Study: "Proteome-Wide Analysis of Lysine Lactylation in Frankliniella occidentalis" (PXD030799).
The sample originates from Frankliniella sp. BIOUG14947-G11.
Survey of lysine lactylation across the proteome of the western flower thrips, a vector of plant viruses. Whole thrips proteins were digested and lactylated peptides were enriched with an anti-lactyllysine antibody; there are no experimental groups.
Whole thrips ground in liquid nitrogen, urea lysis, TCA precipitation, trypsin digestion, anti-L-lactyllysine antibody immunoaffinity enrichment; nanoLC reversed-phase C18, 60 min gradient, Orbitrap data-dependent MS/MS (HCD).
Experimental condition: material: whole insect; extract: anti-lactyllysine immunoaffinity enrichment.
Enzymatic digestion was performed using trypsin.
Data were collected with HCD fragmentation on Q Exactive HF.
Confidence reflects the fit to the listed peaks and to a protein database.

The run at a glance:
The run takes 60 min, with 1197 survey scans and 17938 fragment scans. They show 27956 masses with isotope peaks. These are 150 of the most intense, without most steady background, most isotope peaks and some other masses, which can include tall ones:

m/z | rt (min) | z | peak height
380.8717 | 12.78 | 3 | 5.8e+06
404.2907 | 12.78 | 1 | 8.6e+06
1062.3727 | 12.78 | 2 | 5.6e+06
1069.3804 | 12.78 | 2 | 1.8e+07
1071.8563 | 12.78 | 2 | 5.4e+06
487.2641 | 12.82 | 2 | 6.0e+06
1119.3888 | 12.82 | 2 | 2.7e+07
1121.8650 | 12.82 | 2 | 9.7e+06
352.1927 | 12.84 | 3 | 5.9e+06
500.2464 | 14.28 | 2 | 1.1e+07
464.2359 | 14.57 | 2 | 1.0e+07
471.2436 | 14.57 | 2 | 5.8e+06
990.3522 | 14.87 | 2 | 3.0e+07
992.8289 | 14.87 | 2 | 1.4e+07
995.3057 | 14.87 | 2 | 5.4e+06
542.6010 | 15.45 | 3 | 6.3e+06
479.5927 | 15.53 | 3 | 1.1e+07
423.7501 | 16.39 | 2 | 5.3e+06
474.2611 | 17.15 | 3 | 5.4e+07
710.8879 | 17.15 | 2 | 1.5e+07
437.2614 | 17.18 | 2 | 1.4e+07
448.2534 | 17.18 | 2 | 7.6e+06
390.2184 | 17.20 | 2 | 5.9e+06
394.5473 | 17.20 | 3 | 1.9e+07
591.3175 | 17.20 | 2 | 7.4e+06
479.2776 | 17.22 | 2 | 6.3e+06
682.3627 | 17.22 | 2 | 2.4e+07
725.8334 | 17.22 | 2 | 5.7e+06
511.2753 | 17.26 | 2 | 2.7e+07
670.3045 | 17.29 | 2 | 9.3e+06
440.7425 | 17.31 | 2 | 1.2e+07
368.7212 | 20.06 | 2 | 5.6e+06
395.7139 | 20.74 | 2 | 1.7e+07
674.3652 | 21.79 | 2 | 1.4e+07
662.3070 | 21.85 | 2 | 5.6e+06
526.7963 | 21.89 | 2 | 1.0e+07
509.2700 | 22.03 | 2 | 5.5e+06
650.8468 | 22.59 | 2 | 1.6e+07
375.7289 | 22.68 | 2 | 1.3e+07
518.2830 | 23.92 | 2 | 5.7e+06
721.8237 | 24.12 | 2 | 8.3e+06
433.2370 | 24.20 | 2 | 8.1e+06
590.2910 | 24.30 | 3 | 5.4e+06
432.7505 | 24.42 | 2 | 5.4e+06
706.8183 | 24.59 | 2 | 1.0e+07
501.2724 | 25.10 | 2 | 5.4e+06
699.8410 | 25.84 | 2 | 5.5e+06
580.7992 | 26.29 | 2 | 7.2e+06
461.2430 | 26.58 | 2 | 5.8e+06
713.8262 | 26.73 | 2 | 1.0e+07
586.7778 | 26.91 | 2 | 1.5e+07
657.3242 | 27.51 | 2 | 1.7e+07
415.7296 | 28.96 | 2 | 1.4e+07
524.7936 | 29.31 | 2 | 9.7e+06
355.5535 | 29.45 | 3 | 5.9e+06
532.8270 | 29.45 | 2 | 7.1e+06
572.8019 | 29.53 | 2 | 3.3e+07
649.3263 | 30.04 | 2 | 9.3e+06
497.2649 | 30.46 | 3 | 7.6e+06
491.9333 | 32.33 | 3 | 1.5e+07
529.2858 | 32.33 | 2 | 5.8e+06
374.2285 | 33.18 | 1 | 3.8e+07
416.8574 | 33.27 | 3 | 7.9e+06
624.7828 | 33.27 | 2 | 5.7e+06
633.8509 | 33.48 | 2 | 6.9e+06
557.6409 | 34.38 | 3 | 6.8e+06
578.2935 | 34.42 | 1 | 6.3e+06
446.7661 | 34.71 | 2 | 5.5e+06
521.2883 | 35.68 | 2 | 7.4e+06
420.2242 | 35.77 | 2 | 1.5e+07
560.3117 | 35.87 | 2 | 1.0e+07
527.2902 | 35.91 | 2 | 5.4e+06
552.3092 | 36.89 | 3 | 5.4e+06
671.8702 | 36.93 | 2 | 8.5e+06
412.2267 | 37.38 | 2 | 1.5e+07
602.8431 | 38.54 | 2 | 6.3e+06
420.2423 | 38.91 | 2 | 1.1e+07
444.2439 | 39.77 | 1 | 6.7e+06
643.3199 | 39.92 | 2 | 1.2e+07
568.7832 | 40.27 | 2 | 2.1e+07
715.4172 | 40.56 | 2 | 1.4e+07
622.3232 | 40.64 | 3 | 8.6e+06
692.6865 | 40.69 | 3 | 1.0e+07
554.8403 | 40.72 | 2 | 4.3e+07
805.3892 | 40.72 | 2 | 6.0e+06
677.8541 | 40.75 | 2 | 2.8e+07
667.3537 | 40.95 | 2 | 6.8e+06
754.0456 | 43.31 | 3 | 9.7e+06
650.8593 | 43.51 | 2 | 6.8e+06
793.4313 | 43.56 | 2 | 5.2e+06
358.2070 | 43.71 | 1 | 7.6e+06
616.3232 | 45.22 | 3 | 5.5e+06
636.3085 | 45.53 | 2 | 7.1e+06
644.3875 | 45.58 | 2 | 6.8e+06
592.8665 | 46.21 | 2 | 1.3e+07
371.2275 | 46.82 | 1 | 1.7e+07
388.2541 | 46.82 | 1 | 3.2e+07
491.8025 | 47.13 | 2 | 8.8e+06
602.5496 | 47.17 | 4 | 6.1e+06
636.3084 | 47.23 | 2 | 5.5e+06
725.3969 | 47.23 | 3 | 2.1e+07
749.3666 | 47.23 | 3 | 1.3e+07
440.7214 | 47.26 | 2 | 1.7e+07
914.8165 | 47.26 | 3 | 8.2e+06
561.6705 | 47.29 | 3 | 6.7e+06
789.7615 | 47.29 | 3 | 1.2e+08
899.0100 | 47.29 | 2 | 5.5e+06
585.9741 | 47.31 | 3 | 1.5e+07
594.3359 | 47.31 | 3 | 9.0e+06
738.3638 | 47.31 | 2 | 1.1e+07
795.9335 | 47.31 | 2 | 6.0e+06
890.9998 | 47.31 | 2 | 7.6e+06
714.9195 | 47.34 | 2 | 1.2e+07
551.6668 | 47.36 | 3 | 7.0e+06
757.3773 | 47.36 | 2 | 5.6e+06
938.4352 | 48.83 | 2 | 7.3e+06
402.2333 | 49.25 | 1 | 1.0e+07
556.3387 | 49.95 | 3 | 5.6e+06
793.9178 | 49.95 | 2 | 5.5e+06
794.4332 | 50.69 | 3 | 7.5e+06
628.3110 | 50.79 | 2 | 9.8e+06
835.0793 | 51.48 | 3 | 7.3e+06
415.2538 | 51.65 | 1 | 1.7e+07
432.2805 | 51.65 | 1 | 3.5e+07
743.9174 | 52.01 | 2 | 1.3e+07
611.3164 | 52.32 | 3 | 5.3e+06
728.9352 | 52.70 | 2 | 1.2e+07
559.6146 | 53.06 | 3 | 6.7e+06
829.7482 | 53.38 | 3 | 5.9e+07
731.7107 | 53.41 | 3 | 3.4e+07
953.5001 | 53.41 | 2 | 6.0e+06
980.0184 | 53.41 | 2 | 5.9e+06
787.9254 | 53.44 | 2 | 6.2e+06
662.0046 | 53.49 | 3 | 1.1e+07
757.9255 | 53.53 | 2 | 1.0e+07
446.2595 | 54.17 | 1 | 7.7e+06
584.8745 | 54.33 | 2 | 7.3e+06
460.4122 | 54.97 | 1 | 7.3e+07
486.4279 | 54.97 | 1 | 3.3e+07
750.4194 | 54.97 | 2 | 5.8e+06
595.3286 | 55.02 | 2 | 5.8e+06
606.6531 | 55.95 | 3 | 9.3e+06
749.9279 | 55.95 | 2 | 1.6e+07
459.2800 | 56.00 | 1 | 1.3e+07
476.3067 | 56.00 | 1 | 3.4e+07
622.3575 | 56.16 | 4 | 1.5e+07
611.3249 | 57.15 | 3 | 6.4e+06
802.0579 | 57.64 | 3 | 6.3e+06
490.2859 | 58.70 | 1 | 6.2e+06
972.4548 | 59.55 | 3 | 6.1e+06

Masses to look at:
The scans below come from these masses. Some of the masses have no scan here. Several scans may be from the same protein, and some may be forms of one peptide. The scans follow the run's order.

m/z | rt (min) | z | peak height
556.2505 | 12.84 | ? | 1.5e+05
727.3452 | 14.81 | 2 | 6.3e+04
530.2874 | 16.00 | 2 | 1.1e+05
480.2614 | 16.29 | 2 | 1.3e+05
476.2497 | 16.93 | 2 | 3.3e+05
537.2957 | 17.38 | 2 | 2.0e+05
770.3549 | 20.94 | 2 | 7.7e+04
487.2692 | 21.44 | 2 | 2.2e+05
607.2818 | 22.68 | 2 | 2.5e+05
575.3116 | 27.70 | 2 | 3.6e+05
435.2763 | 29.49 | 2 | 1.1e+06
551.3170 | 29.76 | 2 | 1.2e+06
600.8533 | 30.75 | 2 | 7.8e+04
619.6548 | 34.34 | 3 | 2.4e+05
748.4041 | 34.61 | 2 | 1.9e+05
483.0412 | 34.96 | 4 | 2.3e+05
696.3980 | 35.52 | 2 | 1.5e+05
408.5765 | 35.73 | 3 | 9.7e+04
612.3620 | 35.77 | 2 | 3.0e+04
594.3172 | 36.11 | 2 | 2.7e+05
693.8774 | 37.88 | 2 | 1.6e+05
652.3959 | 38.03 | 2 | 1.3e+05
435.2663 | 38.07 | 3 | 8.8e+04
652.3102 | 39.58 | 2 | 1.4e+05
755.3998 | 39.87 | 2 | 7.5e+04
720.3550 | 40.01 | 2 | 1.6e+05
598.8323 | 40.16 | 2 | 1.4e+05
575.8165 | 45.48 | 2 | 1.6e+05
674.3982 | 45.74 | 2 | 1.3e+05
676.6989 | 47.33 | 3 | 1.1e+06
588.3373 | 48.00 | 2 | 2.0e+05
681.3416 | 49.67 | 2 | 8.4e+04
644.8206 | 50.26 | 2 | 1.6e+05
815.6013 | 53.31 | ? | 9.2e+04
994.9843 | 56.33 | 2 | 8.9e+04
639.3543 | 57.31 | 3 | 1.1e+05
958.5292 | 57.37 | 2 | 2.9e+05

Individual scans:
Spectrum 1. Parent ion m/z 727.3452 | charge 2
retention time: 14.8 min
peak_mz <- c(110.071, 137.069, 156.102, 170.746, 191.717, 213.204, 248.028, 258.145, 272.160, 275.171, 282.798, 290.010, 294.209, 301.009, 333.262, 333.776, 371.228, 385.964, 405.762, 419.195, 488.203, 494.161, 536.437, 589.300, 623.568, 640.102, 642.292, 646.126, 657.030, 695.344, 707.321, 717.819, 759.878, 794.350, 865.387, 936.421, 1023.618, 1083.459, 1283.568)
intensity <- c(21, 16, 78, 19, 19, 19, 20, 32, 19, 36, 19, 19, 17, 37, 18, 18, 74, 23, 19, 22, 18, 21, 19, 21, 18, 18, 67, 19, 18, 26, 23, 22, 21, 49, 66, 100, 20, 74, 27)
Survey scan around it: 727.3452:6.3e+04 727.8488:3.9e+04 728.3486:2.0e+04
Rank 1: VAK(lac)M(ox)AASTTDDQK
Conf.: 90%
Alternative assignments: -
Ions assigned: 275.171 is y2, 707.321 is y6, 794.350 is y7, 865.387 is y8, 936.421 is y9, 1083.459 is y10, 1283.568 is y11, 642.292 is y11++, 371.228 is b3, 589.300 is b5, 258.145 is y2-NH3, 695.344 is precursor-CH4SO++, 272.160 is int(AK(lac)), 419.195 is int(AK(lac)M(ox))

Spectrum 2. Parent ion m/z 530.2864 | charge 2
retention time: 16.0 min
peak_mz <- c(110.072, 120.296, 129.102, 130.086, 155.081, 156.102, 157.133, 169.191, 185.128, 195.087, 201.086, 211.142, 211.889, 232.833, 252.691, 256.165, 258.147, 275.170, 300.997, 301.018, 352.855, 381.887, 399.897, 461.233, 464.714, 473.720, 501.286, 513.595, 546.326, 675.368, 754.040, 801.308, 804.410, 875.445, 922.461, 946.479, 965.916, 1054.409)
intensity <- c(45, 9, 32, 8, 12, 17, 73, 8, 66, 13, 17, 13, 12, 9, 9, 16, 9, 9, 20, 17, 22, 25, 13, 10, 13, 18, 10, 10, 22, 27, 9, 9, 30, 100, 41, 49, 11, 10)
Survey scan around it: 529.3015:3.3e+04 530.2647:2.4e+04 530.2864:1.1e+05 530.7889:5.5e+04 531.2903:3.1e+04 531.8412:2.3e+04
Rank 1: LAAEEAK(lac)QK
Conf.: 90%
Alternative assignments: -
Ions assigned: 275.170 is y2, 546.326 is y4, 675.368 is y5, 804.410 is y6, 875.445 is y7, 946.479 is y8, 185.128 is b2, 256.165 is b3, 129.102 is y1-H2O, 130.086 is y1-NH3, 258.147 is y2-NH3, 157.133 is a2, 201.086 is int(AE)

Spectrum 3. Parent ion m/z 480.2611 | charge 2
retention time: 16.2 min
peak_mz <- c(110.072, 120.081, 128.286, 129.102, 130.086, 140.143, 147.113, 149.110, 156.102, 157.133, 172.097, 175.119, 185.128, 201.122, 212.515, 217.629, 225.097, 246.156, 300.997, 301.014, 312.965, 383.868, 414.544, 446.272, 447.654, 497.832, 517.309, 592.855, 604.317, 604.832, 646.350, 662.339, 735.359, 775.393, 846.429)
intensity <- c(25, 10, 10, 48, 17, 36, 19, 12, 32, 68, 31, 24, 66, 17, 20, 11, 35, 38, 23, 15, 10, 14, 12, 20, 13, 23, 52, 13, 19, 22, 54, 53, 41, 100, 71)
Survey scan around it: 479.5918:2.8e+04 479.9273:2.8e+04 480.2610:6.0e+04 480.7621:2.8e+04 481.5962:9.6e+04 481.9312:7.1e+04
Rank 1: LAEEAK(lac)AR
Conf.: 90%
Alternative assignments: -
Ions assigned: 175.119 is y1, 246.156 is y2, 446.272 is y3, 517.309 is y4, 646.350 is y5, 775.393 is y6, 846.429 is y7, 185.128 is b2, 157.133 is a2

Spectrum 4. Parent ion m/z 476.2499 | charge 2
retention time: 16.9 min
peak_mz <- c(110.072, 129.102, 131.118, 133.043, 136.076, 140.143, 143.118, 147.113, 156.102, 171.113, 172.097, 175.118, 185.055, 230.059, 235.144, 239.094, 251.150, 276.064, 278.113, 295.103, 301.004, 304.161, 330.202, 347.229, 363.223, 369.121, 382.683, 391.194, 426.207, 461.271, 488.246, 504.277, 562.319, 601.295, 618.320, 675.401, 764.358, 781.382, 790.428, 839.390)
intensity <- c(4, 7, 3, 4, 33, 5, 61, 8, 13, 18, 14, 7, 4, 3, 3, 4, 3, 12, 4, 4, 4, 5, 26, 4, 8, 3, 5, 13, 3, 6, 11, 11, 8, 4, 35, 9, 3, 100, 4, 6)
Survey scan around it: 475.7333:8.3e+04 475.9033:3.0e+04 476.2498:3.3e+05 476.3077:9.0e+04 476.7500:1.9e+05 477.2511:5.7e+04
Rank 1: AVYNK(lac)ER
Conf.: 90%
Alternative assignments: -
Ions assigned: 175.118 is y1, 304.161 is y2, 504.277 is y3, 618.320 is y4, 781.382 is y5, 391.194 is y5++, 171.113 is b2, 601.295 is y4-NH3, 764.358 is y5-NH3, 382.683 is y5-NH3++, 143.118 is a2, 278.113 is int(YN), 136.076 is Imm-Y

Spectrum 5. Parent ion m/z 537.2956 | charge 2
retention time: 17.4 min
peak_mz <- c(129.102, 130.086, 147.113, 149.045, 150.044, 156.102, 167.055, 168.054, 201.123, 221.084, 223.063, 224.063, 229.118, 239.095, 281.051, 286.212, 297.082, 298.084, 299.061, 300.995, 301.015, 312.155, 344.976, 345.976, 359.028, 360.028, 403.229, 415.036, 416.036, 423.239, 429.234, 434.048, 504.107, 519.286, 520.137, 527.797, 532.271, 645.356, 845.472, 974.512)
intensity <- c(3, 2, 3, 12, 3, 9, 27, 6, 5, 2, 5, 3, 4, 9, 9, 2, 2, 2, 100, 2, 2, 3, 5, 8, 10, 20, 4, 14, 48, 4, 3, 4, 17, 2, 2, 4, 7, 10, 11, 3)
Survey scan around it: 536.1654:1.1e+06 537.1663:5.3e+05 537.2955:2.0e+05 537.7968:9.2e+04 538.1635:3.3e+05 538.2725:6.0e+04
Rank 1: VEK(lac)IEGAQK
Conf.: 40%
Alternative assignments: -
Ions assigned: 147.113 is y1, 403.229 is y4, 532.271 is y5, 645.356 is y6, 845.472 is y7, 423.239 is y7++, 974.512 is y8, 229.118 is b2, 429.234 is b3, 129.102 is y1-H2O, 130.086 is y1-NH3, 201.123 is a2

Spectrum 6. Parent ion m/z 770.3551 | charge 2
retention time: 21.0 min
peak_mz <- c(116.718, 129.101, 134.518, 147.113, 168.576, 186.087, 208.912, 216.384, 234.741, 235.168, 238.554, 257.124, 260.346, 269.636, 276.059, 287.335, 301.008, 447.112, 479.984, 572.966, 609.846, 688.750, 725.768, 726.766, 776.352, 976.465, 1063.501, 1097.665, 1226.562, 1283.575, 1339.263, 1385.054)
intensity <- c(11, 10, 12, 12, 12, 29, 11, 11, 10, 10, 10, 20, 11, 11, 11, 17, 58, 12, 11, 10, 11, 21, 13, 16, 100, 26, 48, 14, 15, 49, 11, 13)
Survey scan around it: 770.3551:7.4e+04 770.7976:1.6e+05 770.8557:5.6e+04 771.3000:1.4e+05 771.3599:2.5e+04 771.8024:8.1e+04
Rank 1: NAAGYSK(lac)PSQSSDR
Conf.: 40%
Alternative assignments: -
Ions assigned: 776.352 is y7, 976.465 is y8, 1063.501 is y9, 1226.562 is y10, 1283.575 is y11, 186.087 is b2, 257.124 is b3

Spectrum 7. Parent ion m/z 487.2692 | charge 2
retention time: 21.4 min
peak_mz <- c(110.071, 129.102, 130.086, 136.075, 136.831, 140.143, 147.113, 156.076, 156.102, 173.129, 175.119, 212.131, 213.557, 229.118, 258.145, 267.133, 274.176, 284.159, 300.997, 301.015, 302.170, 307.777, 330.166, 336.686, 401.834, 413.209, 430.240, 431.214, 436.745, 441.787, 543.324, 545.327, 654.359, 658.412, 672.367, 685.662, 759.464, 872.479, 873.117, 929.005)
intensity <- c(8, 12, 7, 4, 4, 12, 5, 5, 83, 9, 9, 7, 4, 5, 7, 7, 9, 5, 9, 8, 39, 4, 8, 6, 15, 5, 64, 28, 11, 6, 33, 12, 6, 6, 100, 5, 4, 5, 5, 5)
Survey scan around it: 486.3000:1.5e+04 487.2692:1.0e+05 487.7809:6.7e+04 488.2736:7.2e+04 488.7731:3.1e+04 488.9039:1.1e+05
Rank 1: TK(lac)EIPASR
Conf.: 90%
Alternative assignments: -
Ions assigned: 175.119 is y1, 430.240 is y4, 543.324 is y5, 672.367 is y6, 336.686 is y6++, 872.479 is y7, 436.745 is y7++, 302.170 is b2, 431.214 is b3, 654.359 is y6-H2O, 284.159 is b2-H2O, 274.176 is a2, 330.166 is int(K(lac)E)

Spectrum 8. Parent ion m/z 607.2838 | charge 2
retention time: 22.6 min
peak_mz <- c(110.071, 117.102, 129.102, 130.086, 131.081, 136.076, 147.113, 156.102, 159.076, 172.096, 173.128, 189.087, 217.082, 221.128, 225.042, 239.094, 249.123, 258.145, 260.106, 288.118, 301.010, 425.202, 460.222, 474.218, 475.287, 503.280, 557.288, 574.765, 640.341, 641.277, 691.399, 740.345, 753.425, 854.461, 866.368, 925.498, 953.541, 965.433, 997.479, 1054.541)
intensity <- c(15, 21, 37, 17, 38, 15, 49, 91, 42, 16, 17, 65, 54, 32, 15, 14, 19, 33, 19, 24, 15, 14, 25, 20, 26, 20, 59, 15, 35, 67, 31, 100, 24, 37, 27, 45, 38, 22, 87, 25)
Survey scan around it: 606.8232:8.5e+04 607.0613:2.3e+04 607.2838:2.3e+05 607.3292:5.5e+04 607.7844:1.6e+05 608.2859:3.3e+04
Rank 1: SEGK(lac)VTDYDK
Conf.: 90%
Alternative assignments: -
Ions assigned: 147.113 is y1, 425.202 is y3, 641.277 is y5, 740.345 is y6, 997.479 is y8, 217.082 is b2, 474.218 is b4, 129.102 is y1-H2O, 130.086 is y1-NH3, 189.087 is a2, 136.076 is Imm-Y

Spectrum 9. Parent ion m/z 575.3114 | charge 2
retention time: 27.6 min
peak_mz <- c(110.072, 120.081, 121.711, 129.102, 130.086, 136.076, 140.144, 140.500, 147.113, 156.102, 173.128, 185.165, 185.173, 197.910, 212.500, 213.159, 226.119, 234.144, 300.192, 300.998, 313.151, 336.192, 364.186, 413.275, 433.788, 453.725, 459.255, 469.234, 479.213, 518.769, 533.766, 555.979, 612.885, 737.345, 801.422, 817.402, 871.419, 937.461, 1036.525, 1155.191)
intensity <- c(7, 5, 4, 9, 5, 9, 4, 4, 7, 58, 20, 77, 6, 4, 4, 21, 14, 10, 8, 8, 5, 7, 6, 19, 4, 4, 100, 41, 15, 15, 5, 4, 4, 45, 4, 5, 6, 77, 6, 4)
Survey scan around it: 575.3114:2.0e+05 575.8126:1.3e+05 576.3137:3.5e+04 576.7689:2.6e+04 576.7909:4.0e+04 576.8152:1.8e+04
Rank 1: LVK(lac)YDPQSK
Conf.: 90%
Alternative assignments: -
Ions assigned: 147.113 is y1, 234.144 is y2, 459.255 is y4, 737.345 is y6, 937.461 is y7, 469.234 is y7++, 1036.525 is y8, 518.769 is y8++, 213.159 is b2, 413.275 is b3, 129.102 is y1-H2O, 130.086 is y1-NH3, 185.165 is a2, 226.119 is int(PQ), 300.192 is int(VK(lac)), 313.151 is int(PQS), 336.192 is int(K(lac)Y-CO), 364.186 is int(K(lac)Y), 479.213 is int(K(lac)YD), 136.076 is Imm-Y

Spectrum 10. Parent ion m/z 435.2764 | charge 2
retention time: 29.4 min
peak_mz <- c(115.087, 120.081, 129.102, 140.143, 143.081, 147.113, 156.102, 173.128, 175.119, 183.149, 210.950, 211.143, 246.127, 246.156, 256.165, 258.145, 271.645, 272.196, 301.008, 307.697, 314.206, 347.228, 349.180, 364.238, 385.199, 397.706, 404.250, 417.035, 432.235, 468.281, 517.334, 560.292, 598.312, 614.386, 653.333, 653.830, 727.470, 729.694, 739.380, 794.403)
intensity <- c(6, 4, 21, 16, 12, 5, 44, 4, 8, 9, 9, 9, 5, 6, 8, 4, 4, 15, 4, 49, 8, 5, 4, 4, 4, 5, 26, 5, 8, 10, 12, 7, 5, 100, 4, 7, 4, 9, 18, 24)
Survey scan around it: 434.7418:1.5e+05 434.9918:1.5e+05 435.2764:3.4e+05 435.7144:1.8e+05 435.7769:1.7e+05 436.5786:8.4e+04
Rank 1: AAIPIGK(lac)K
Conf.: 90%
Alternative assignments: -
Ions assigned: 147.113 is y1, 347.228 is y2, 404.250 is y3, 517.334 is y4, 614.386 is y5, 307.697 is y5++, 727.470 is y6, 364.238 is y6++, 143.081 is b2, 256.165 is b3, 129.102 is y1-H2O, 115.087 is a2, 183.149 is int(IP-CO), 211.143 is int(IP), 258.145 is int(GK(lac)), 468.281 is int(PIGK(lac))

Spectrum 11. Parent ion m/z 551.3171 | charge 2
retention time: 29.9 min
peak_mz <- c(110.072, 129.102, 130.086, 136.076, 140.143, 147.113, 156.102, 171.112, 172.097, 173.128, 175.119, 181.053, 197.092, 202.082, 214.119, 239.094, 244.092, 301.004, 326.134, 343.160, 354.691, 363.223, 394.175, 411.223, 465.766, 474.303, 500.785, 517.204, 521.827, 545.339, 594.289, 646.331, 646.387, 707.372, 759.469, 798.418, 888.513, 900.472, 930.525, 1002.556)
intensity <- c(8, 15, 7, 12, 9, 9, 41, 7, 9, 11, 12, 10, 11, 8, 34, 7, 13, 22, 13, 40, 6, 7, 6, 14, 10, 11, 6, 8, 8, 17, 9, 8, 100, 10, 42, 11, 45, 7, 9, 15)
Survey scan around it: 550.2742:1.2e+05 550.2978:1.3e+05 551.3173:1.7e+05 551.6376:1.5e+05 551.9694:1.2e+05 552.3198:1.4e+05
Rank 1: VNEITAK(lac)VR
Conf.: 90%
Alternative assignments: -
Ions assigned: 175.119 is y1, 474.303 is y3, 545.339 is y4, 646.387 is y5, 759.469 is y6, 888.513 is y7, 1002.556 is y8, 214.119 is b2, 343.160 is b3, 197.092 is b2-NH3, 326.134 is b3-NH3, 244.092 is int(NE)

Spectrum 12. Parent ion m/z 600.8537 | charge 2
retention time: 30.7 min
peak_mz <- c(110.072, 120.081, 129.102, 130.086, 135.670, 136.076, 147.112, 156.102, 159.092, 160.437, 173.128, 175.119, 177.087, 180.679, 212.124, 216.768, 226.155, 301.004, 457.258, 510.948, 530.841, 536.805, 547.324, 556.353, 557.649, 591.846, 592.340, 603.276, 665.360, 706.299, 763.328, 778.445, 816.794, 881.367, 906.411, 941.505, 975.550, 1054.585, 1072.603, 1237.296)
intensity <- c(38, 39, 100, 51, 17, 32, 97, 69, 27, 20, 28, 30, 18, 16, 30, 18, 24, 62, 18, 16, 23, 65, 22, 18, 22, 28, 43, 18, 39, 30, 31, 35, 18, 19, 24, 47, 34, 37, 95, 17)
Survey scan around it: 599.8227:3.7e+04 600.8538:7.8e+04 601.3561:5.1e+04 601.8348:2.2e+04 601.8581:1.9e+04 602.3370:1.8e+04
Rank 1: KPEK(lac)VTWLK
Conf.: 85%
Alternative assignments: -
Ions assigned: 147.112 is y1, 547.324 is y4, 975.550 is y7, 1072.603 is y8, 536.805 is y8++, 226.155 is b2, 941.505 is b7, 1054.585 is b8, 129.102 is y1-H2O, 130.086 is y1-NH3, 591.846 is precursor-H2O++, 592.340 is precursor-NH3++, 159.092 is Imm-W

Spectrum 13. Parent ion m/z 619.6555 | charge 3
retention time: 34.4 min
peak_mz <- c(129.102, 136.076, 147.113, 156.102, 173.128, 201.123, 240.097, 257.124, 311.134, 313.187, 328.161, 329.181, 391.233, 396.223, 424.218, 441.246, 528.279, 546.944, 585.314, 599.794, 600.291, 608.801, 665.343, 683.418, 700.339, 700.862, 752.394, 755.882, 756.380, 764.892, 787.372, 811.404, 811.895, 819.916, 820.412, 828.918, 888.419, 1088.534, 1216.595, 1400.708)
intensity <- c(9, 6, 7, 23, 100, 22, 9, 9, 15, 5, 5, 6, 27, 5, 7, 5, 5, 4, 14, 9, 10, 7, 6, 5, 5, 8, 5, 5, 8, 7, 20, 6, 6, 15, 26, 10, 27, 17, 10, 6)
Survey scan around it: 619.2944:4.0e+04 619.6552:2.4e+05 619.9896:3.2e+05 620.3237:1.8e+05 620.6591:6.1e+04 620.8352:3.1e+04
Rank 1: TVQQAIQK(lac)TSDGHPFK
Conf.: 90%
Alternative assignments: -
Ions assigned: 147.113 is y1, 391.233 is y3, 585.314 is y5, 700.339 is y6, 787.372 is y7, 888.419 is y8, 1088.534 is y9, 1216.595 is y10, 608.801 is y10++, 1400.708 is y12, 700.862 is y12++, 764.892 is y13++, 828.918 is y14++, 201.123 is b2, 329.181 is b3, 528.279 is b5, 129.102 is y1-H2O, 599.794 is y10-H2O++, 600.291 is y10-NH3++, 755.882 is y13-H2O++, 756.380 is y13-NH3++, 819.916 is y14-H2O++, 820.412 is y14-NH3++, 752.394 is b7-NH3, 173.128 is a2, 257.124 is int(QQ), 313.187 is int(QAI), 328.161 is int(QQA), 441.246 is int(QQAI)

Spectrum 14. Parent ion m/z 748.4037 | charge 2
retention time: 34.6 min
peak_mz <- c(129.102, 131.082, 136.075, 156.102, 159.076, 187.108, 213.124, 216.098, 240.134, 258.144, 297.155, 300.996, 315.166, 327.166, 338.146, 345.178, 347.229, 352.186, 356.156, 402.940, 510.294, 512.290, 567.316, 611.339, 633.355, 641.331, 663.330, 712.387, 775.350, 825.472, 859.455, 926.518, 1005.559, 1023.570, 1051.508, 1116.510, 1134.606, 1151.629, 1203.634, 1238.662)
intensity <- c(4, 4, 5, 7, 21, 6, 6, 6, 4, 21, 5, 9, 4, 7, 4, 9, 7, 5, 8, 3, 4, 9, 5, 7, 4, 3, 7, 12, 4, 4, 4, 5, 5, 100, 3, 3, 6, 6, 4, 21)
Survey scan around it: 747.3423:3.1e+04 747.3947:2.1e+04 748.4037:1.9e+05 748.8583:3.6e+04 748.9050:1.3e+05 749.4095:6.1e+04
Rank 1: SAVSQPTITTYK(lac)K
Conf.: 90%
Alternative assignments: -
Ions assigned: 347.229 is y2, 510.294 is y3, 611.339 is y4, 712.387 is y5, 825.472 is y6, 926.518 is y7, 1023.570 is y8, 512.290 is y8++, 1151.629 is y9, 1238.662 is y10, 159.076 is b2, 258.144 is b3, 345.178 is b4, 129.102 is y1-H2O, 1005.559 is y8-H2O, 1134.606 is y9-NH3, 567.316 is y9-H2O++, 240.134 is b3-H2O, 327.166 is b4-H2O, 131.082 is a2, 187.108 is int(VS), 216.098 is int(SQ), 297.155 is int(VSQ-H2O), 315.166 is int(VSQ), 136.075 is Imm-Y

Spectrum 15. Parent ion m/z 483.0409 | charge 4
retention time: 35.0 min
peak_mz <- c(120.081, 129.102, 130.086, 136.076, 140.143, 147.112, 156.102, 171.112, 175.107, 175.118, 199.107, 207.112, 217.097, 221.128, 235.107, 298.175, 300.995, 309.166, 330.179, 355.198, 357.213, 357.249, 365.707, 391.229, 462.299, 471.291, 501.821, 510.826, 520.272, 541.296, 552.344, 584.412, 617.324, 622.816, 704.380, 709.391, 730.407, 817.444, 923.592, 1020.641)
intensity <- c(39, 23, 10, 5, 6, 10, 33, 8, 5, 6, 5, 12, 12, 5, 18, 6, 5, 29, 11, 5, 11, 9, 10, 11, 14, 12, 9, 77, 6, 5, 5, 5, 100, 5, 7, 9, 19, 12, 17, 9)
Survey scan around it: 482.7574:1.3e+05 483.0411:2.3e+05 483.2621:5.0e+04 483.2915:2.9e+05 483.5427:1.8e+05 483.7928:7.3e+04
Rank 1: IKDPK(lac)GPTPPEIVKPLK
Conf.: 30%
Alternative assignments: IK(lac)DPKGPTPPEIVKPLK - 5%
Same sequence; the site is what is uncertain.
Ions assigned for the leading candidate: 147.112 is y1, 357.249 is y3, 584.412 is y5, 923.592 is y8, 462.299 is y8++, 1020.641 is y9, 510.826 is y9++, 357.213 is b3, 129.102 is y1-H2O, 130.086 is y1-NH3, 501.821 is y9-H2O++, 552.344 is y10-H2O++, 355.198 is int(PK(lac)G), 541.296 is int(KDPK(lac))

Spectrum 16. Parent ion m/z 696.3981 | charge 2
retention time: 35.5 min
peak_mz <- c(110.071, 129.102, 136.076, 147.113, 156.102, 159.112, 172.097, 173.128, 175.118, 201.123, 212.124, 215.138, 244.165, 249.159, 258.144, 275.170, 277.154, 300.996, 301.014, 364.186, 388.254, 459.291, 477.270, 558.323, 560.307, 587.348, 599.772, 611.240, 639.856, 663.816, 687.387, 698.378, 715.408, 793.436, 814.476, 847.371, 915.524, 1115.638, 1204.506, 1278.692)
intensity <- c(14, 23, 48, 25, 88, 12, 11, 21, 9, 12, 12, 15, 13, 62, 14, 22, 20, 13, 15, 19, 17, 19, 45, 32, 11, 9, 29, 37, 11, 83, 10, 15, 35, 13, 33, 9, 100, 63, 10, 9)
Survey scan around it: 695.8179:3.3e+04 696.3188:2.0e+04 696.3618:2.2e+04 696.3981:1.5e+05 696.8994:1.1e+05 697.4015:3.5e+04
Rank 1: IYK(lac)TVQQAIQK
Conf.: 90%
Alternative assignments: -
Ions assigned: 147.113 is y1, 275.170 is y2, 388.254 is y3, 459.291 is y4, 587.348 is y5, 715.408 is y6, 814.476 is y7, 915.524 is y8, 1115.638 is y9, 558.323 is y9++, 1278.692 is y10, 639.856 is y10++, 277.154 is b2, 477.270 is b3, 129.102 is y1-H2O, 258.144 is y2-NH3, 698.378 is y6-NH3, 560.307 is b4-H2O, 249.159 is a2, 687.387 is precursor-H2O++, 173.128 is int(TV-CO), 201.123 is int(TV), 364.186 is int(YK(lac)), 136.076 is Imm-Y

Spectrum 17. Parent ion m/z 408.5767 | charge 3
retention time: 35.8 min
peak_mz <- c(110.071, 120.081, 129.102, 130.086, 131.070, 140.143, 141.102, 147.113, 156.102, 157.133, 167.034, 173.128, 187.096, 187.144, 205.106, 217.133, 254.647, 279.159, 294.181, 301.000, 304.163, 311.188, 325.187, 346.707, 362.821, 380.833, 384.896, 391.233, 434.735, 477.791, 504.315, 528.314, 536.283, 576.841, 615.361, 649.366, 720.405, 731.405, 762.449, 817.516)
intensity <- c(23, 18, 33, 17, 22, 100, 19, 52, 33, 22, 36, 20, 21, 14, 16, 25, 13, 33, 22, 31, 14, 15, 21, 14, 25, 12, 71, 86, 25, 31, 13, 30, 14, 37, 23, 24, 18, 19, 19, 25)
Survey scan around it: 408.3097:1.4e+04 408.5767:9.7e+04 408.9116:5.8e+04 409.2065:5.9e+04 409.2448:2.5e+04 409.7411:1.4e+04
Rank 1: APTHK(lac)LLPFK
Conf.: 90%
Alternative assignments: -
Ions assigned: 147.113 is y1, 294.181 is y2, 391.233 is y3, 504.315 is y4, 817.516 is y6, 477.791 is y7++, 528.314 is y8++, 576.841 is y9++, 384.896 is y9+++, 304.163 is b5++, 720.405 is b6, 129.102 is y1-H2O, 130.086 is y1-NH3, 141.102 is a2, 536.283 is int(PTHK(lac)), 649.366 is int(PTHK(lac)L), 762.449 is int(PTHK(lac)LL), 110.071 is Imm-H, 120.081 is Imm-F

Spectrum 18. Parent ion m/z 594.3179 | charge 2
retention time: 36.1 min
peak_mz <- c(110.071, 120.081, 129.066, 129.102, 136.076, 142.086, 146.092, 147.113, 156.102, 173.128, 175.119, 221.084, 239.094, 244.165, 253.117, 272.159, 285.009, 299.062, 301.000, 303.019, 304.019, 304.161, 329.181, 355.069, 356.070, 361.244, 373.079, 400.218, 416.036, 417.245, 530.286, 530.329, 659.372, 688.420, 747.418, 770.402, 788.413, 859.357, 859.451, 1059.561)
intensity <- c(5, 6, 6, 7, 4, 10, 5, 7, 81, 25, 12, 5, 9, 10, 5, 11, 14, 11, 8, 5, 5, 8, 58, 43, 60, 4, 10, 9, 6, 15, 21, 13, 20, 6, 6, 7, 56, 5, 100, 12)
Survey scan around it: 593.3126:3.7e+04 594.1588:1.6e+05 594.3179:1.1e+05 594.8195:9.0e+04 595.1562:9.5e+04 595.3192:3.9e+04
Rank 1: GAK(lac)AEEILER
Conf.: 90%
Alternative assignments: -
Ions assigned: 175.119 is y1, 304.161 is y2, 417.245 is y3, 530.329 is y4, 659.372 is y5, 788.413 is y6, 859.451 is y7, 1059.561 is y8, 530.286 is y8++, 129.066 is b2, 329.181 is b3, 400.218 is b4, 770.402 is y6-H2O, 244.165 is int(AK(lac)-CO), 272.159 is int(AK(lac))

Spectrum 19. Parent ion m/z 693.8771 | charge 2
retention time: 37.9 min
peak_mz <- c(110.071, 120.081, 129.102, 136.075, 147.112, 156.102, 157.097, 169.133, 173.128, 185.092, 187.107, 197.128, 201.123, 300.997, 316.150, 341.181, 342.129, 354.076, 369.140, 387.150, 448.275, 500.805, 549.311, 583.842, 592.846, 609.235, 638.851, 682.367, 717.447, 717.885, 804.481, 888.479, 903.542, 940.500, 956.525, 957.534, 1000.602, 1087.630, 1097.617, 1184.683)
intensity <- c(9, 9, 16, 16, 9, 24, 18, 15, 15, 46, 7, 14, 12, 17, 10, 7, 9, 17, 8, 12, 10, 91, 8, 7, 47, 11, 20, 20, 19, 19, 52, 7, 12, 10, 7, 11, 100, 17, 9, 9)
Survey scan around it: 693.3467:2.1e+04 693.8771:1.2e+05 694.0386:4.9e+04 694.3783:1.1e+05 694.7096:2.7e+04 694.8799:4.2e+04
Rank 1: SDPSPVSGVIK(lac)TK
Conf.: 90%
Alternative assignments: -
Ions assigned: 147.112 is y1, 448.275 is y3, 717.447 is y6, 804.481 is y7, 903.542 is y8, 1000.602 is y9, 500.805 is y9++, 1087.630 is y10, 1184.683 is y11, 592.846 is y11++, 387.150 is b4, 129.102 is y1-H2O, 583.842 is y11-H2O++, 369.140 is b4-H2O, 157.097 is int(GV), 169.133 is int(PV-CO), 185.092 is int(PS), 187.107 is int(VS), 197.128 is int(PV), 341.181 is int(PVSG)

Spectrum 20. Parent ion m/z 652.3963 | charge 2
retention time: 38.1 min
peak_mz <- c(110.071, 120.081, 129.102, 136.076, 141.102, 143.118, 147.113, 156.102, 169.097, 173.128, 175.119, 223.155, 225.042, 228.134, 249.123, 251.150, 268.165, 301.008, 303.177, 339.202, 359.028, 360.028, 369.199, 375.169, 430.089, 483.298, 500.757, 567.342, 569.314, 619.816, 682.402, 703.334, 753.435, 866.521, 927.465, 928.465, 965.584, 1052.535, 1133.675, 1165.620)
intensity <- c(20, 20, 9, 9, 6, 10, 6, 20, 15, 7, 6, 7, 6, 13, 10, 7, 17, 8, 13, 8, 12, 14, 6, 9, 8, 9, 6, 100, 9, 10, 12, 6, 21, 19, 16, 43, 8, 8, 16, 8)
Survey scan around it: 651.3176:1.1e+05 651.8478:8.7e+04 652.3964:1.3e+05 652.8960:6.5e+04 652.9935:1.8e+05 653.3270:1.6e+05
Rank 1: AVPAVLAIK(lac)HGR
Conf.: 90%
Alternative assignments: -
Ions assigned: 175.119 is y1, 369.199 is y3, 569.314 is y4, 682.402 is y5, 753.435 is y6, 866.521 is y7, 965.584 is y8, 483.298 is y8++, 1133.675 is y10, 567.342 is y10++, 268.165 is b3, 339.202 is b4, 143.118 is a2, 141.102 is int(PA-CO), 169.097 is int(PA), 110.071 is Imm-H

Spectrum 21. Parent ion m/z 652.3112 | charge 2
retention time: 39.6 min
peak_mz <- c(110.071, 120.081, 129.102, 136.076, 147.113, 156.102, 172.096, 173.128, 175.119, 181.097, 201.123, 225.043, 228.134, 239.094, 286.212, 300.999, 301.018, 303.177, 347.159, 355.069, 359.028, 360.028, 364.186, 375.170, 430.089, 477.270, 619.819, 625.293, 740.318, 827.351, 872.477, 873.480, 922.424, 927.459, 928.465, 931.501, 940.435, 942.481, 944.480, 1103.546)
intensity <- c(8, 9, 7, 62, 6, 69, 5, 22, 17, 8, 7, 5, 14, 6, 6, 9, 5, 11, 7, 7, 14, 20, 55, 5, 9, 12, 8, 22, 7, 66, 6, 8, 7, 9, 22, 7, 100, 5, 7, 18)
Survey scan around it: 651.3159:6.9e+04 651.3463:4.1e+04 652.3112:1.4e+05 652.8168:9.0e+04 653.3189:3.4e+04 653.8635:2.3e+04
Rank 1: YK(lac)ISDTSFDR
Conf.: 90%
Alternative assignments: -
Ions assigned: 175.119 is y1, 625.293 is y5, 740.318 is y6, 827.351 is y7, 940.435 is y8, 364.186 is b2, 477.270 is b3, 922.424 is y8-H2O, 347.159 is b2-NH3, 173.128 is int(IS-CO), 201.123 is int(IS), 120.081 is Imm-F, 136.076 is Imm-Y

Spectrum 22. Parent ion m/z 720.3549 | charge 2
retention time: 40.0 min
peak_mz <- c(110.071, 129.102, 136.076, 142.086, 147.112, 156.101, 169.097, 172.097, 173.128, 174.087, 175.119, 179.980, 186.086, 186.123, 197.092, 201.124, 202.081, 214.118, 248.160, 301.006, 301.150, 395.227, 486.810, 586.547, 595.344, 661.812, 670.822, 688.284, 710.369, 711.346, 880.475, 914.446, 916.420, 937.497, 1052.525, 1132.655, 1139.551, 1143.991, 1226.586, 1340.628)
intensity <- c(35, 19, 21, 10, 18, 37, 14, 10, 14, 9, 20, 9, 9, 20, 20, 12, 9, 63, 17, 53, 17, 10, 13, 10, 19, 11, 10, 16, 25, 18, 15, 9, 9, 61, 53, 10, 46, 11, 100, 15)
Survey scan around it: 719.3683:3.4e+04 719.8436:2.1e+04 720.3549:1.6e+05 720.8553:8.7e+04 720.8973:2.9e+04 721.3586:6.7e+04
Rank 1: VNSSDGGLDK(lac)FTK
Conf.: 90%
Alternative assignments: -
Ions assigned: 147.112 is y1, 248.160 is y2, 395.227 is y3, 595.344 is y4, 710.369 is y5, 880.475 is y7, 937.497 is y8, 1052.525 is y9, 1139.551 is y10, 1226.586 is y11, 1340.628 is y12, 670.822 is y12++, 214.118 is b2, 301.150 is b3, 129.102 is y1-H2O, 661.812 is y12-H2O++, 197.092 is b2-NH3, 186.123 is a2, 711.346 is precursor-H2O++, 174.087 is int(NS-CO), 202.081 is int(NS)

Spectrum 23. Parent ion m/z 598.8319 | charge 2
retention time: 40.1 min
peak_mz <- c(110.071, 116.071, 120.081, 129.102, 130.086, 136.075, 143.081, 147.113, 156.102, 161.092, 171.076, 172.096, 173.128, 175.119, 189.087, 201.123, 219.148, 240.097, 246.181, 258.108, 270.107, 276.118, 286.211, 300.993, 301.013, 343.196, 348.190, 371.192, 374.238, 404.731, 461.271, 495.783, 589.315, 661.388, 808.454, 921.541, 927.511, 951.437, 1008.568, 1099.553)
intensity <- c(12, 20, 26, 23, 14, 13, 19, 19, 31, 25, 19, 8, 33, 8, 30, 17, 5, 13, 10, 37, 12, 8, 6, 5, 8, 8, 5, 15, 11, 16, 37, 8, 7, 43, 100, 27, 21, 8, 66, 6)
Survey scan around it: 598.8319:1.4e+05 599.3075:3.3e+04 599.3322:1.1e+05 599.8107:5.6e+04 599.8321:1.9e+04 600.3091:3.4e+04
Rank 1: STSLFK(lac)SGGLK
Conf.: 90%
Alternative assignments: -
Ions assigned: 147.113 is y1, 374.238 is y4, 461.271 is y5, 661.388 is y6, 808.454 is y7, 404.731 is y7++, 921.541 is y8, 1008.568 is y9, 189.087 is b2, 276.118 is b3, 129.102 is y1-H2O, 130.086 is y1-NH3, 495.783 is y9-H2O++, 171.076 is b2-H2O, 258.108 is b3-H2O, 371.192 is b4-H2O, 161.092 is a2, 173.128 is int(SL-CO), 201.123 is int(SL), 348.190 is int(FK(lac)), 120.081 is Imm-F

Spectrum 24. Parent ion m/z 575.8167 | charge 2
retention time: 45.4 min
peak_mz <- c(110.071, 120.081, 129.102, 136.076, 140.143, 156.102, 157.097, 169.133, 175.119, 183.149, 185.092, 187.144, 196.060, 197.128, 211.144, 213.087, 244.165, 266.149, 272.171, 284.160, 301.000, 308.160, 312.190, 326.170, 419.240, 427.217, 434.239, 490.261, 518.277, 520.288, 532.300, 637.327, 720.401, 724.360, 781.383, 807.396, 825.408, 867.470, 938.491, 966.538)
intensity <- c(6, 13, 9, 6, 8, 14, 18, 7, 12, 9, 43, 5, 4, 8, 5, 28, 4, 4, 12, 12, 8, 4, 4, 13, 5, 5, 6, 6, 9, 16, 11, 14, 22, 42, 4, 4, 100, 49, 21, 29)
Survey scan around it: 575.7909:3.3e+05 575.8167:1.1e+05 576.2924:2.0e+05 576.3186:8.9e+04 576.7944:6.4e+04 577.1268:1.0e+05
Rank 1: SPVFK(lac)TFPR
Conf.: 90%
Alternative assignments: -
Ions assigned: 175.119 is y1, 272.171 is y2, 419.240 is y3, 520.288 is y4, 720.401 is y5, 867.470 is y6, 434.239 is y6++, 966.538 is y7, 532.300 is y8++, 185.092 is b2, 284.160 is b3, 266.149 is b3-H2O, 157.097 is a2, 169.133 is int(PV-CO), 197.128 is int(PV), 120.081 is Imm-F

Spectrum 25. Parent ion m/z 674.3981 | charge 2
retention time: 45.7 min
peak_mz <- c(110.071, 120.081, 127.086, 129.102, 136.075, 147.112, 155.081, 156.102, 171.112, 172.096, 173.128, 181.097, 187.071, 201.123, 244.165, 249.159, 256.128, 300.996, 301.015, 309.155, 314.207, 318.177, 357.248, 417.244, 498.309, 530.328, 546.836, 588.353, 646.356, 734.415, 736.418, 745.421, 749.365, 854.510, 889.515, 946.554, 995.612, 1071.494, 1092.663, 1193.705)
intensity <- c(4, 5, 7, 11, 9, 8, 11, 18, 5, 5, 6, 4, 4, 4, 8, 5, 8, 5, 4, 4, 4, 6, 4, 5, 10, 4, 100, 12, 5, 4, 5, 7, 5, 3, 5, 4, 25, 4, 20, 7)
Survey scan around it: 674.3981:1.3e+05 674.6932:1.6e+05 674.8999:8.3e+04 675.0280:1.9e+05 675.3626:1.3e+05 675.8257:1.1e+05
Rank 1: GPTPPEIVK(lac)PLK
Conf.: 35%
Alternative assignments: -
Ions assigned: 147.112 is y1, 357.248 is y3, 995.612 is y8, 498.309 is y8++, 1092.663 is y9, 546.836 is y9++, 1193.705 is y10, 155.081 is b2, 256.128 is b3, 129.102 is y1-H2O, 588.353 is y10-H2O++, 127.086 is a2, 736.418 is int(PPEIVK(lac))

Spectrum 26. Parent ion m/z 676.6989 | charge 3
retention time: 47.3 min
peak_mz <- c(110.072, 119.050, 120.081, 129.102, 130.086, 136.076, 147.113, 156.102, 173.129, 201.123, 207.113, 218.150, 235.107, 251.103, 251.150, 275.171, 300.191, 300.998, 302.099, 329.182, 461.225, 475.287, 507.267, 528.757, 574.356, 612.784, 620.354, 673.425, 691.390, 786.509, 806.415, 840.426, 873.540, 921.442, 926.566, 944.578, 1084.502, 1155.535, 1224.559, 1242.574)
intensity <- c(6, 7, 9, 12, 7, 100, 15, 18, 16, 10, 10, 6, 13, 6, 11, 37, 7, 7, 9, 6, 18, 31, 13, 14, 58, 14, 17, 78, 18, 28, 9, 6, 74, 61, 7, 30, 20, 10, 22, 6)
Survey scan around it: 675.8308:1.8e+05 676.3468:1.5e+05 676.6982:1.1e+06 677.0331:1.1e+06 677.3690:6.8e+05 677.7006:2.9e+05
Rank 1: IHQQLADDYASLVVK(lac)GAK
Conf.: 90%
Alternative assignments: -
Ions assigned: 147.113 is y1, 218.150 is y2, 275.171 is y3, 475.287 is y4, 574.356 is y5, 673.425 is y6, 786.509 is y7, 873.540 is y8, 944.578 is y9, 251.150 is b2, 507.267 is b4, 620.354 is b5, 691.390 is b6, 806.415 is b7, 921.442 is b8, 461.225 is b8++, 1084.502 is b9, 1155.535 is b10, 1242.574 is b11, 129.102 is y1-H2O, 130.086 is y1-NH3, 201.123 is y2-NH3, 926.566 is y9-H2O, 1224.559 is b11-H2O, 612.784 is b11-H2O++, 207.113 is int(YA-CO), 235.107 is int(YA), 300.191 is int(VK(lac)), 302.099 is int(ADD), 329.182 is int(K(lac)GA), 110.072 is Imm-H, 136.076 is Imm-Y

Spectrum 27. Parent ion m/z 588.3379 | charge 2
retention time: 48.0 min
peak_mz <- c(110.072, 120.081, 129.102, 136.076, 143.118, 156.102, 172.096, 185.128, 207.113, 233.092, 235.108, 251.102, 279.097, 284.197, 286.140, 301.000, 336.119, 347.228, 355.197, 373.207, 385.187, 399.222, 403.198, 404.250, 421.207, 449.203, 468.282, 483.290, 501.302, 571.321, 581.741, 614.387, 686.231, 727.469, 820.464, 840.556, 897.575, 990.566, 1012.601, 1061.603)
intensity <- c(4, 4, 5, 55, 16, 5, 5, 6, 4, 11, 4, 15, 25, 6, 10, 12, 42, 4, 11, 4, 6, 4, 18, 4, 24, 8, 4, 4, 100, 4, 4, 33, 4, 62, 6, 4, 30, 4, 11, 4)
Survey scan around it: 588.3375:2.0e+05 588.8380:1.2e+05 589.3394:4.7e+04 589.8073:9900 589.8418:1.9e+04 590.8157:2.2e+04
Rank 1: YDGIILPGK(lac)K
Conf.: 90%
Alternative assignments: -
Ions assigned: 347.228 is y2, 404.250 is y3, 501.302 is y4, 614.387 is y5, 727.469 is y6, 840.556 is y7, 897.575 is y8, 1012.601 is y9, 279.097 is b2, 336.119 is b3, 449.203 is b4, 129.102 is y1-H2O, 483.290 is y4-H2O, 251.102 is a2, 421.207 is a4, 284.197 is int(GII), 286.140 is int(DGI), 355.197 is int(PGK(lac)), 399.222 is int(DGII), 468.282 is int(LPGK(lac)), 136.076 is Imm-Y

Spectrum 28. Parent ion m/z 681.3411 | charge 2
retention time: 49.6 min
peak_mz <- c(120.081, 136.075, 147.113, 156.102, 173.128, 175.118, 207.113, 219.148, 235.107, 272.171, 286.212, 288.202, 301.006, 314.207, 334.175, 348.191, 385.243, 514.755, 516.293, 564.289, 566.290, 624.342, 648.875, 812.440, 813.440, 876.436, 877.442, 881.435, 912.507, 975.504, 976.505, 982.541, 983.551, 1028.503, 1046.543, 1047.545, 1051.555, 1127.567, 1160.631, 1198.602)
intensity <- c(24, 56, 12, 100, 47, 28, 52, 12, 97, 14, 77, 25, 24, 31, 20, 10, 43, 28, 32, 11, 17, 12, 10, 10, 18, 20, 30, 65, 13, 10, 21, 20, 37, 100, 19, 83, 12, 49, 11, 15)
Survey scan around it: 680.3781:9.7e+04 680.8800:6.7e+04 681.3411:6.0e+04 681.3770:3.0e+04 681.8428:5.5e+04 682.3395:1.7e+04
Rank 1: YAVFK(lac)DYVER
Conf.: 85%
Alternative assignments: -
Ions assigned: 175.118 is y1, 566.290 is y4, 881.435 is y6, 1028.503 is y7, 514.755 is y7++, 1127.567 is y8, 564.289 is y8++, 1198.602 is y9, 235.107 is b2, 334.175 is b3, 207.113 is a2, 348.191 is int(FK(lac)), 120.081 is Imm-F, 136.075 is Imm-Y

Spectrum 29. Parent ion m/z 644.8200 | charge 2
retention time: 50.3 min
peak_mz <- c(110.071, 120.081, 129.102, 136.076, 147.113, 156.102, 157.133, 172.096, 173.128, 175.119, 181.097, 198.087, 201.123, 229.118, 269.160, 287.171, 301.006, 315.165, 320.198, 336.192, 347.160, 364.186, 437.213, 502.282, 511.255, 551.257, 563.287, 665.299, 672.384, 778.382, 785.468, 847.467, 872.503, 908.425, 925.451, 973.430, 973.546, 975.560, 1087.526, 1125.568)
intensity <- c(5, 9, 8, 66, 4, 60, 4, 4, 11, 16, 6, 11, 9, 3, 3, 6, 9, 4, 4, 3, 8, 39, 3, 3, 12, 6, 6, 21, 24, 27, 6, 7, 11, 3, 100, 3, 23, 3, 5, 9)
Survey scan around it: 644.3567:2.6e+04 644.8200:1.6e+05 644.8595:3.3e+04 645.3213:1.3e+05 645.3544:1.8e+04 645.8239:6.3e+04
Rank 1: YK(lac)FLNNFDR
Conf.: 90%
Alternative assignments: -
Ions assigned: 175.119 is y1, 437.213 is y3, 551.257 is y4, 665.299 is y5, 778.382 is y6, 925.451 is y7, 1125.568 is y8, 563.287 is y8++, 364.186 is b2, 511.255 is b3, 908.425 is y7-NH3, 347.160 is b2-NH3, 336.192 is a2, 120.081 is Imm-F, 136.076 is Imm-Y

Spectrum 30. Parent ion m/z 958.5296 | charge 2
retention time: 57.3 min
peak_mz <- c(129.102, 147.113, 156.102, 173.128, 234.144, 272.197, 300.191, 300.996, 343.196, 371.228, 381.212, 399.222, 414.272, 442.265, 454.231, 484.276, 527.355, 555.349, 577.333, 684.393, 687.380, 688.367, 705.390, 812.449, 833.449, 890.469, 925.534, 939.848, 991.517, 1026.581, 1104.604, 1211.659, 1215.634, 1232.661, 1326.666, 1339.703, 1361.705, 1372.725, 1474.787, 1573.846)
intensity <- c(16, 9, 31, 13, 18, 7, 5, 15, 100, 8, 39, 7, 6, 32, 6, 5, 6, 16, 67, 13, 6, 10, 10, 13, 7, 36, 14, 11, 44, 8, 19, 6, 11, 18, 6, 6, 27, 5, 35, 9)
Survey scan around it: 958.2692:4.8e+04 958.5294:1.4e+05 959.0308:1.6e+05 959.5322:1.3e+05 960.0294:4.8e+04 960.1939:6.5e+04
Rank 1: AAK(lac)VLEQLTGQQPVFSK
Conf.: 85%
Alternative assignments: -
Ions assigned: 147.113 is y1, 234.144 is y2, 381.212 is y3, 577.333 is y5, 705.390 is y6, 833.449 is y7, 890.469 is y8, 991.517 is y9, 1104.604 is y10, 1232.661 is y11, 1361.705 is y12, 1474.787 is y13, 1573.846 is y14, 343.196 is b3, 442.265 is b4, 555.349 is b5, 684.393 is b6, 812.449 is b7, 925.534 is b8, 1026.581 is b9, 1211.659 is b11, 129.102 is y1-H2O, 687.380 is y6-H2O, 688.367 is y6-NH3, 1215.634 is y11-NH3, 414.272 is a4, 527.355 is a5, 272.197 is int(K(lac)V-CO), 300.191 is int(K(lac)V), 371.228 is int(AK(lac)V), 484.276 is int(LEQL)

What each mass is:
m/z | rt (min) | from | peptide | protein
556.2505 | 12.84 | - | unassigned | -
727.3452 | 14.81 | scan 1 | VAK(lac)M(ox)AASTTDDQK | Thioredoxin, mitochondrial isoform X1 (A0A6J1SQ43)
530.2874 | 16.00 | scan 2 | LAAEEAK(lac)QK | Adipocyte plasma membrane-associated protein Hemomucin (A0A6J1SQ17)
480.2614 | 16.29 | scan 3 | LAEEAK(lac)AR | Adipocyte plasma membrane-associated protein Hemomucin (A0A6J1SQ17)
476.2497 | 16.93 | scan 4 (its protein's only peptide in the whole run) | AVYNK(lac)ER | glutaryl-CoA dehydrogenase (ETF) (A0A6J1T5H8) (rests on one peptide)
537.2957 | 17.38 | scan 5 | VEK(lac)IEGAQK (only a guess) | Uncharacterized protein LOC113203846 (A0A9C6X6C2), if the peptide is right
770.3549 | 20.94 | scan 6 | NAAGYSK(lac)PSQSSDR (only a guess) | a variant or close relative of Twitchin (A0AAE1LUM4), if the peptide is right
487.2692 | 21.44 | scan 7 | TK(lac)EIPASR | a variant or close relative of Twitchin (A0AAE1LUM4)
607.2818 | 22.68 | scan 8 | SEGK(lac)VTDYDK | Twitchin (A0AAE1LUM4)
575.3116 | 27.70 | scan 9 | LVK(lac)YDPQSK | Adipocyte plasma membrane-associated protein Hemomucin (A0A6J1SQ17)
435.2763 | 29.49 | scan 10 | AAIPIGK(lac)K | Reticulon-like protein (A0A6J1SB92)
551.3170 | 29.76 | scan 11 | VNEITAK(lac)VR | Reticulon-like protein (A0A6J1SB92)
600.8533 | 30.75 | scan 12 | KPEK(lac)VTWLK | Twitchin (A0AAE1LUM4)
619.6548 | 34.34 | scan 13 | TVQQAIQK(lac)TSDGHPFK | Reticulon-like protein (A0A6J1SB92)
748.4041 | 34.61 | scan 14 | SAVSQPTITTYK(lac)K | Uncharacterized protein LOC113203846 (A0A9C6X6C2)
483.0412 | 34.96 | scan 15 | IKDPK(lac)GPTPPEIVKPLK (only a guess) | Twitchin (A0AAE1LUM4), if the peptide is right
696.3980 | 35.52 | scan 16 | IYK(lac)TVQQAIQK | Reticulon-like protein (A0A6J1SB92)
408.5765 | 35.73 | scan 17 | APTHK(lac)LLPFK | Enoyl-[acyl-carrier-protein] reductase, mitochondrial (A0A6J1S2E5)
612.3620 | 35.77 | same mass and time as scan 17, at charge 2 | APTHK(lac)LLPFK | Enoyl-[acyl-carrier-protein] reductase, mitochondrial (A0A6J1S2E5)
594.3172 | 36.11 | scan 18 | GAK(lac)AEEILER | 60S ribosomal protein L11 (A0A6J1SJL9)
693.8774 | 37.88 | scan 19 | SDPSPVSGVIK(lac)TK | Twitchin (A0AAE1LUM4)
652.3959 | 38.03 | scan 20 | AVPAVLAIK(lac)HGR | Thioredoxin, mitochondrial isoform X1 (A0A6J1SQ43)
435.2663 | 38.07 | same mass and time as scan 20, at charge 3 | AVPAVLAIK(lac)HGR | Thioredoxin, mitochondrial isoform X1 (A0A6J1SQ43)
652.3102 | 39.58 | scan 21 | YK(lac)ISDTSFDR | Twitchin (A0AAE1LUM4)
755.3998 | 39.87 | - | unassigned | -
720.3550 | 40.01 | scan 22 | VNSSDGGLDK(lac)FTK | 1,4-alpha-glucan branching enzyme (A0A6J1TGP1)
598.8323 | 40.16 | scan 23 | STSLFK(lac)SGGLK | Enoyl-[acyl-carrier-protein] reductase, mitochondrial (A0A6J1S2E5)
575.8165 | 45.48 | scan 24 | SPVFK(lac)TFPR | Twitchin (A0AAE1LUM4)
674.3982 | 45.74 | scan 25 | GPTPPEIVK(lac)PLK (only a guess) | Twitchin (A0AAE1LUM4), if the peptide is right
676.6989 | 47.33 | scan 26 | IHQQLADDYASLVVK(lac)GAK | Twitchin (A0AAE1LUM4)
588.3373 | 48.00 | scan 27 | YDGIILPGK(lac)K | 60S ribosomal protein L11 (A0A6J1SJL9)
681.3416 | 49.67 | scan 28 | YAVFK(lac)DYVER | 1,4-alpha-glucan branching enzyme (A0A6J1TGP1)
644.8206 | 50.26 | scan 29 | YK(lac)FLNNFDR | 1,4-alpha-glucan branching enzyme (A0A6J1TGP1)
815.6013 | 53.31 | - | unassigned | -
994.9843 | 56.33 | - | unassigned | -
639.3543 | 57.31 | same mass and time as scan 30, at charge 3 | AAK(lac)VLEQLTGQQPVFSK | 60S ribosomal protein L11 (A0A6J1SJL9)
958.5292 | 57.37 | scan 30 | AAK(lac)VLEQLTGQQPVFSK | 60S ribosomal protein L11 (A0A6J1SJL9)

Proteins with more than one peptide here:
- Scans 1 and 20: 2 peptides of Thioredoxin, mitochondrial isoform X1 (LOC113209616, A0A6J1SQ43, Frankliniella occidentalis). These scans cover residues 154-165 and 186-198 of its 198 residues.
- Scans 2, 3 and 9: 3 peptides of Adipocyte plasma membrane-associated protein Hemomucin (LOC113208005, A0A6J1SQ17, Frankliniella occidentalis). These scans cover residues 201-209, 486-494 and 547-554 of its 599 residues.
- Scans 7, 8, 12, 19, 21, 24 and 26: 7 peptides of Twitchin (KUF71_024894, A0AAE1LUM4, Frankliniella fusca) or of its close relatives. Scans 6, 15 and 25 may belong here too.
- Scans 10, 11, 13 and 16: 4 peptides of Reticulon-like protein (LOC113206557, A0A6J1SB92, Frankliniella occidentalis). These scans cover residues 336-354 and 453-469 of its 476 residues.
- Scans 17 and 23: 2 peptides of Enoyl-[acyl-carrier-protein] reductase, mitochondrial (LOC113202792, A0A6J1S2E5, Frankliniella occidentalis). These scans cover residues 219-229 and 317-326 of its 354 residues.
- Scans 18, 27 and 30: 3 peptides of 60S ribosomal protein L11 (LOC113208398, A0A6J1SJL9, Frankliniella occidentalis). These scans cover residues 44-60, 84-93 and 178-187 of its 187 residues.
- Scans 22, 28 and 29: 3 peptides of 1,4-alpha-glucan branching enzyme (LOC113214750, A0A6J1TGP1, Frankliniella occidentalis). These scans cover residues 39-61 and 569-577 of its 697 residues.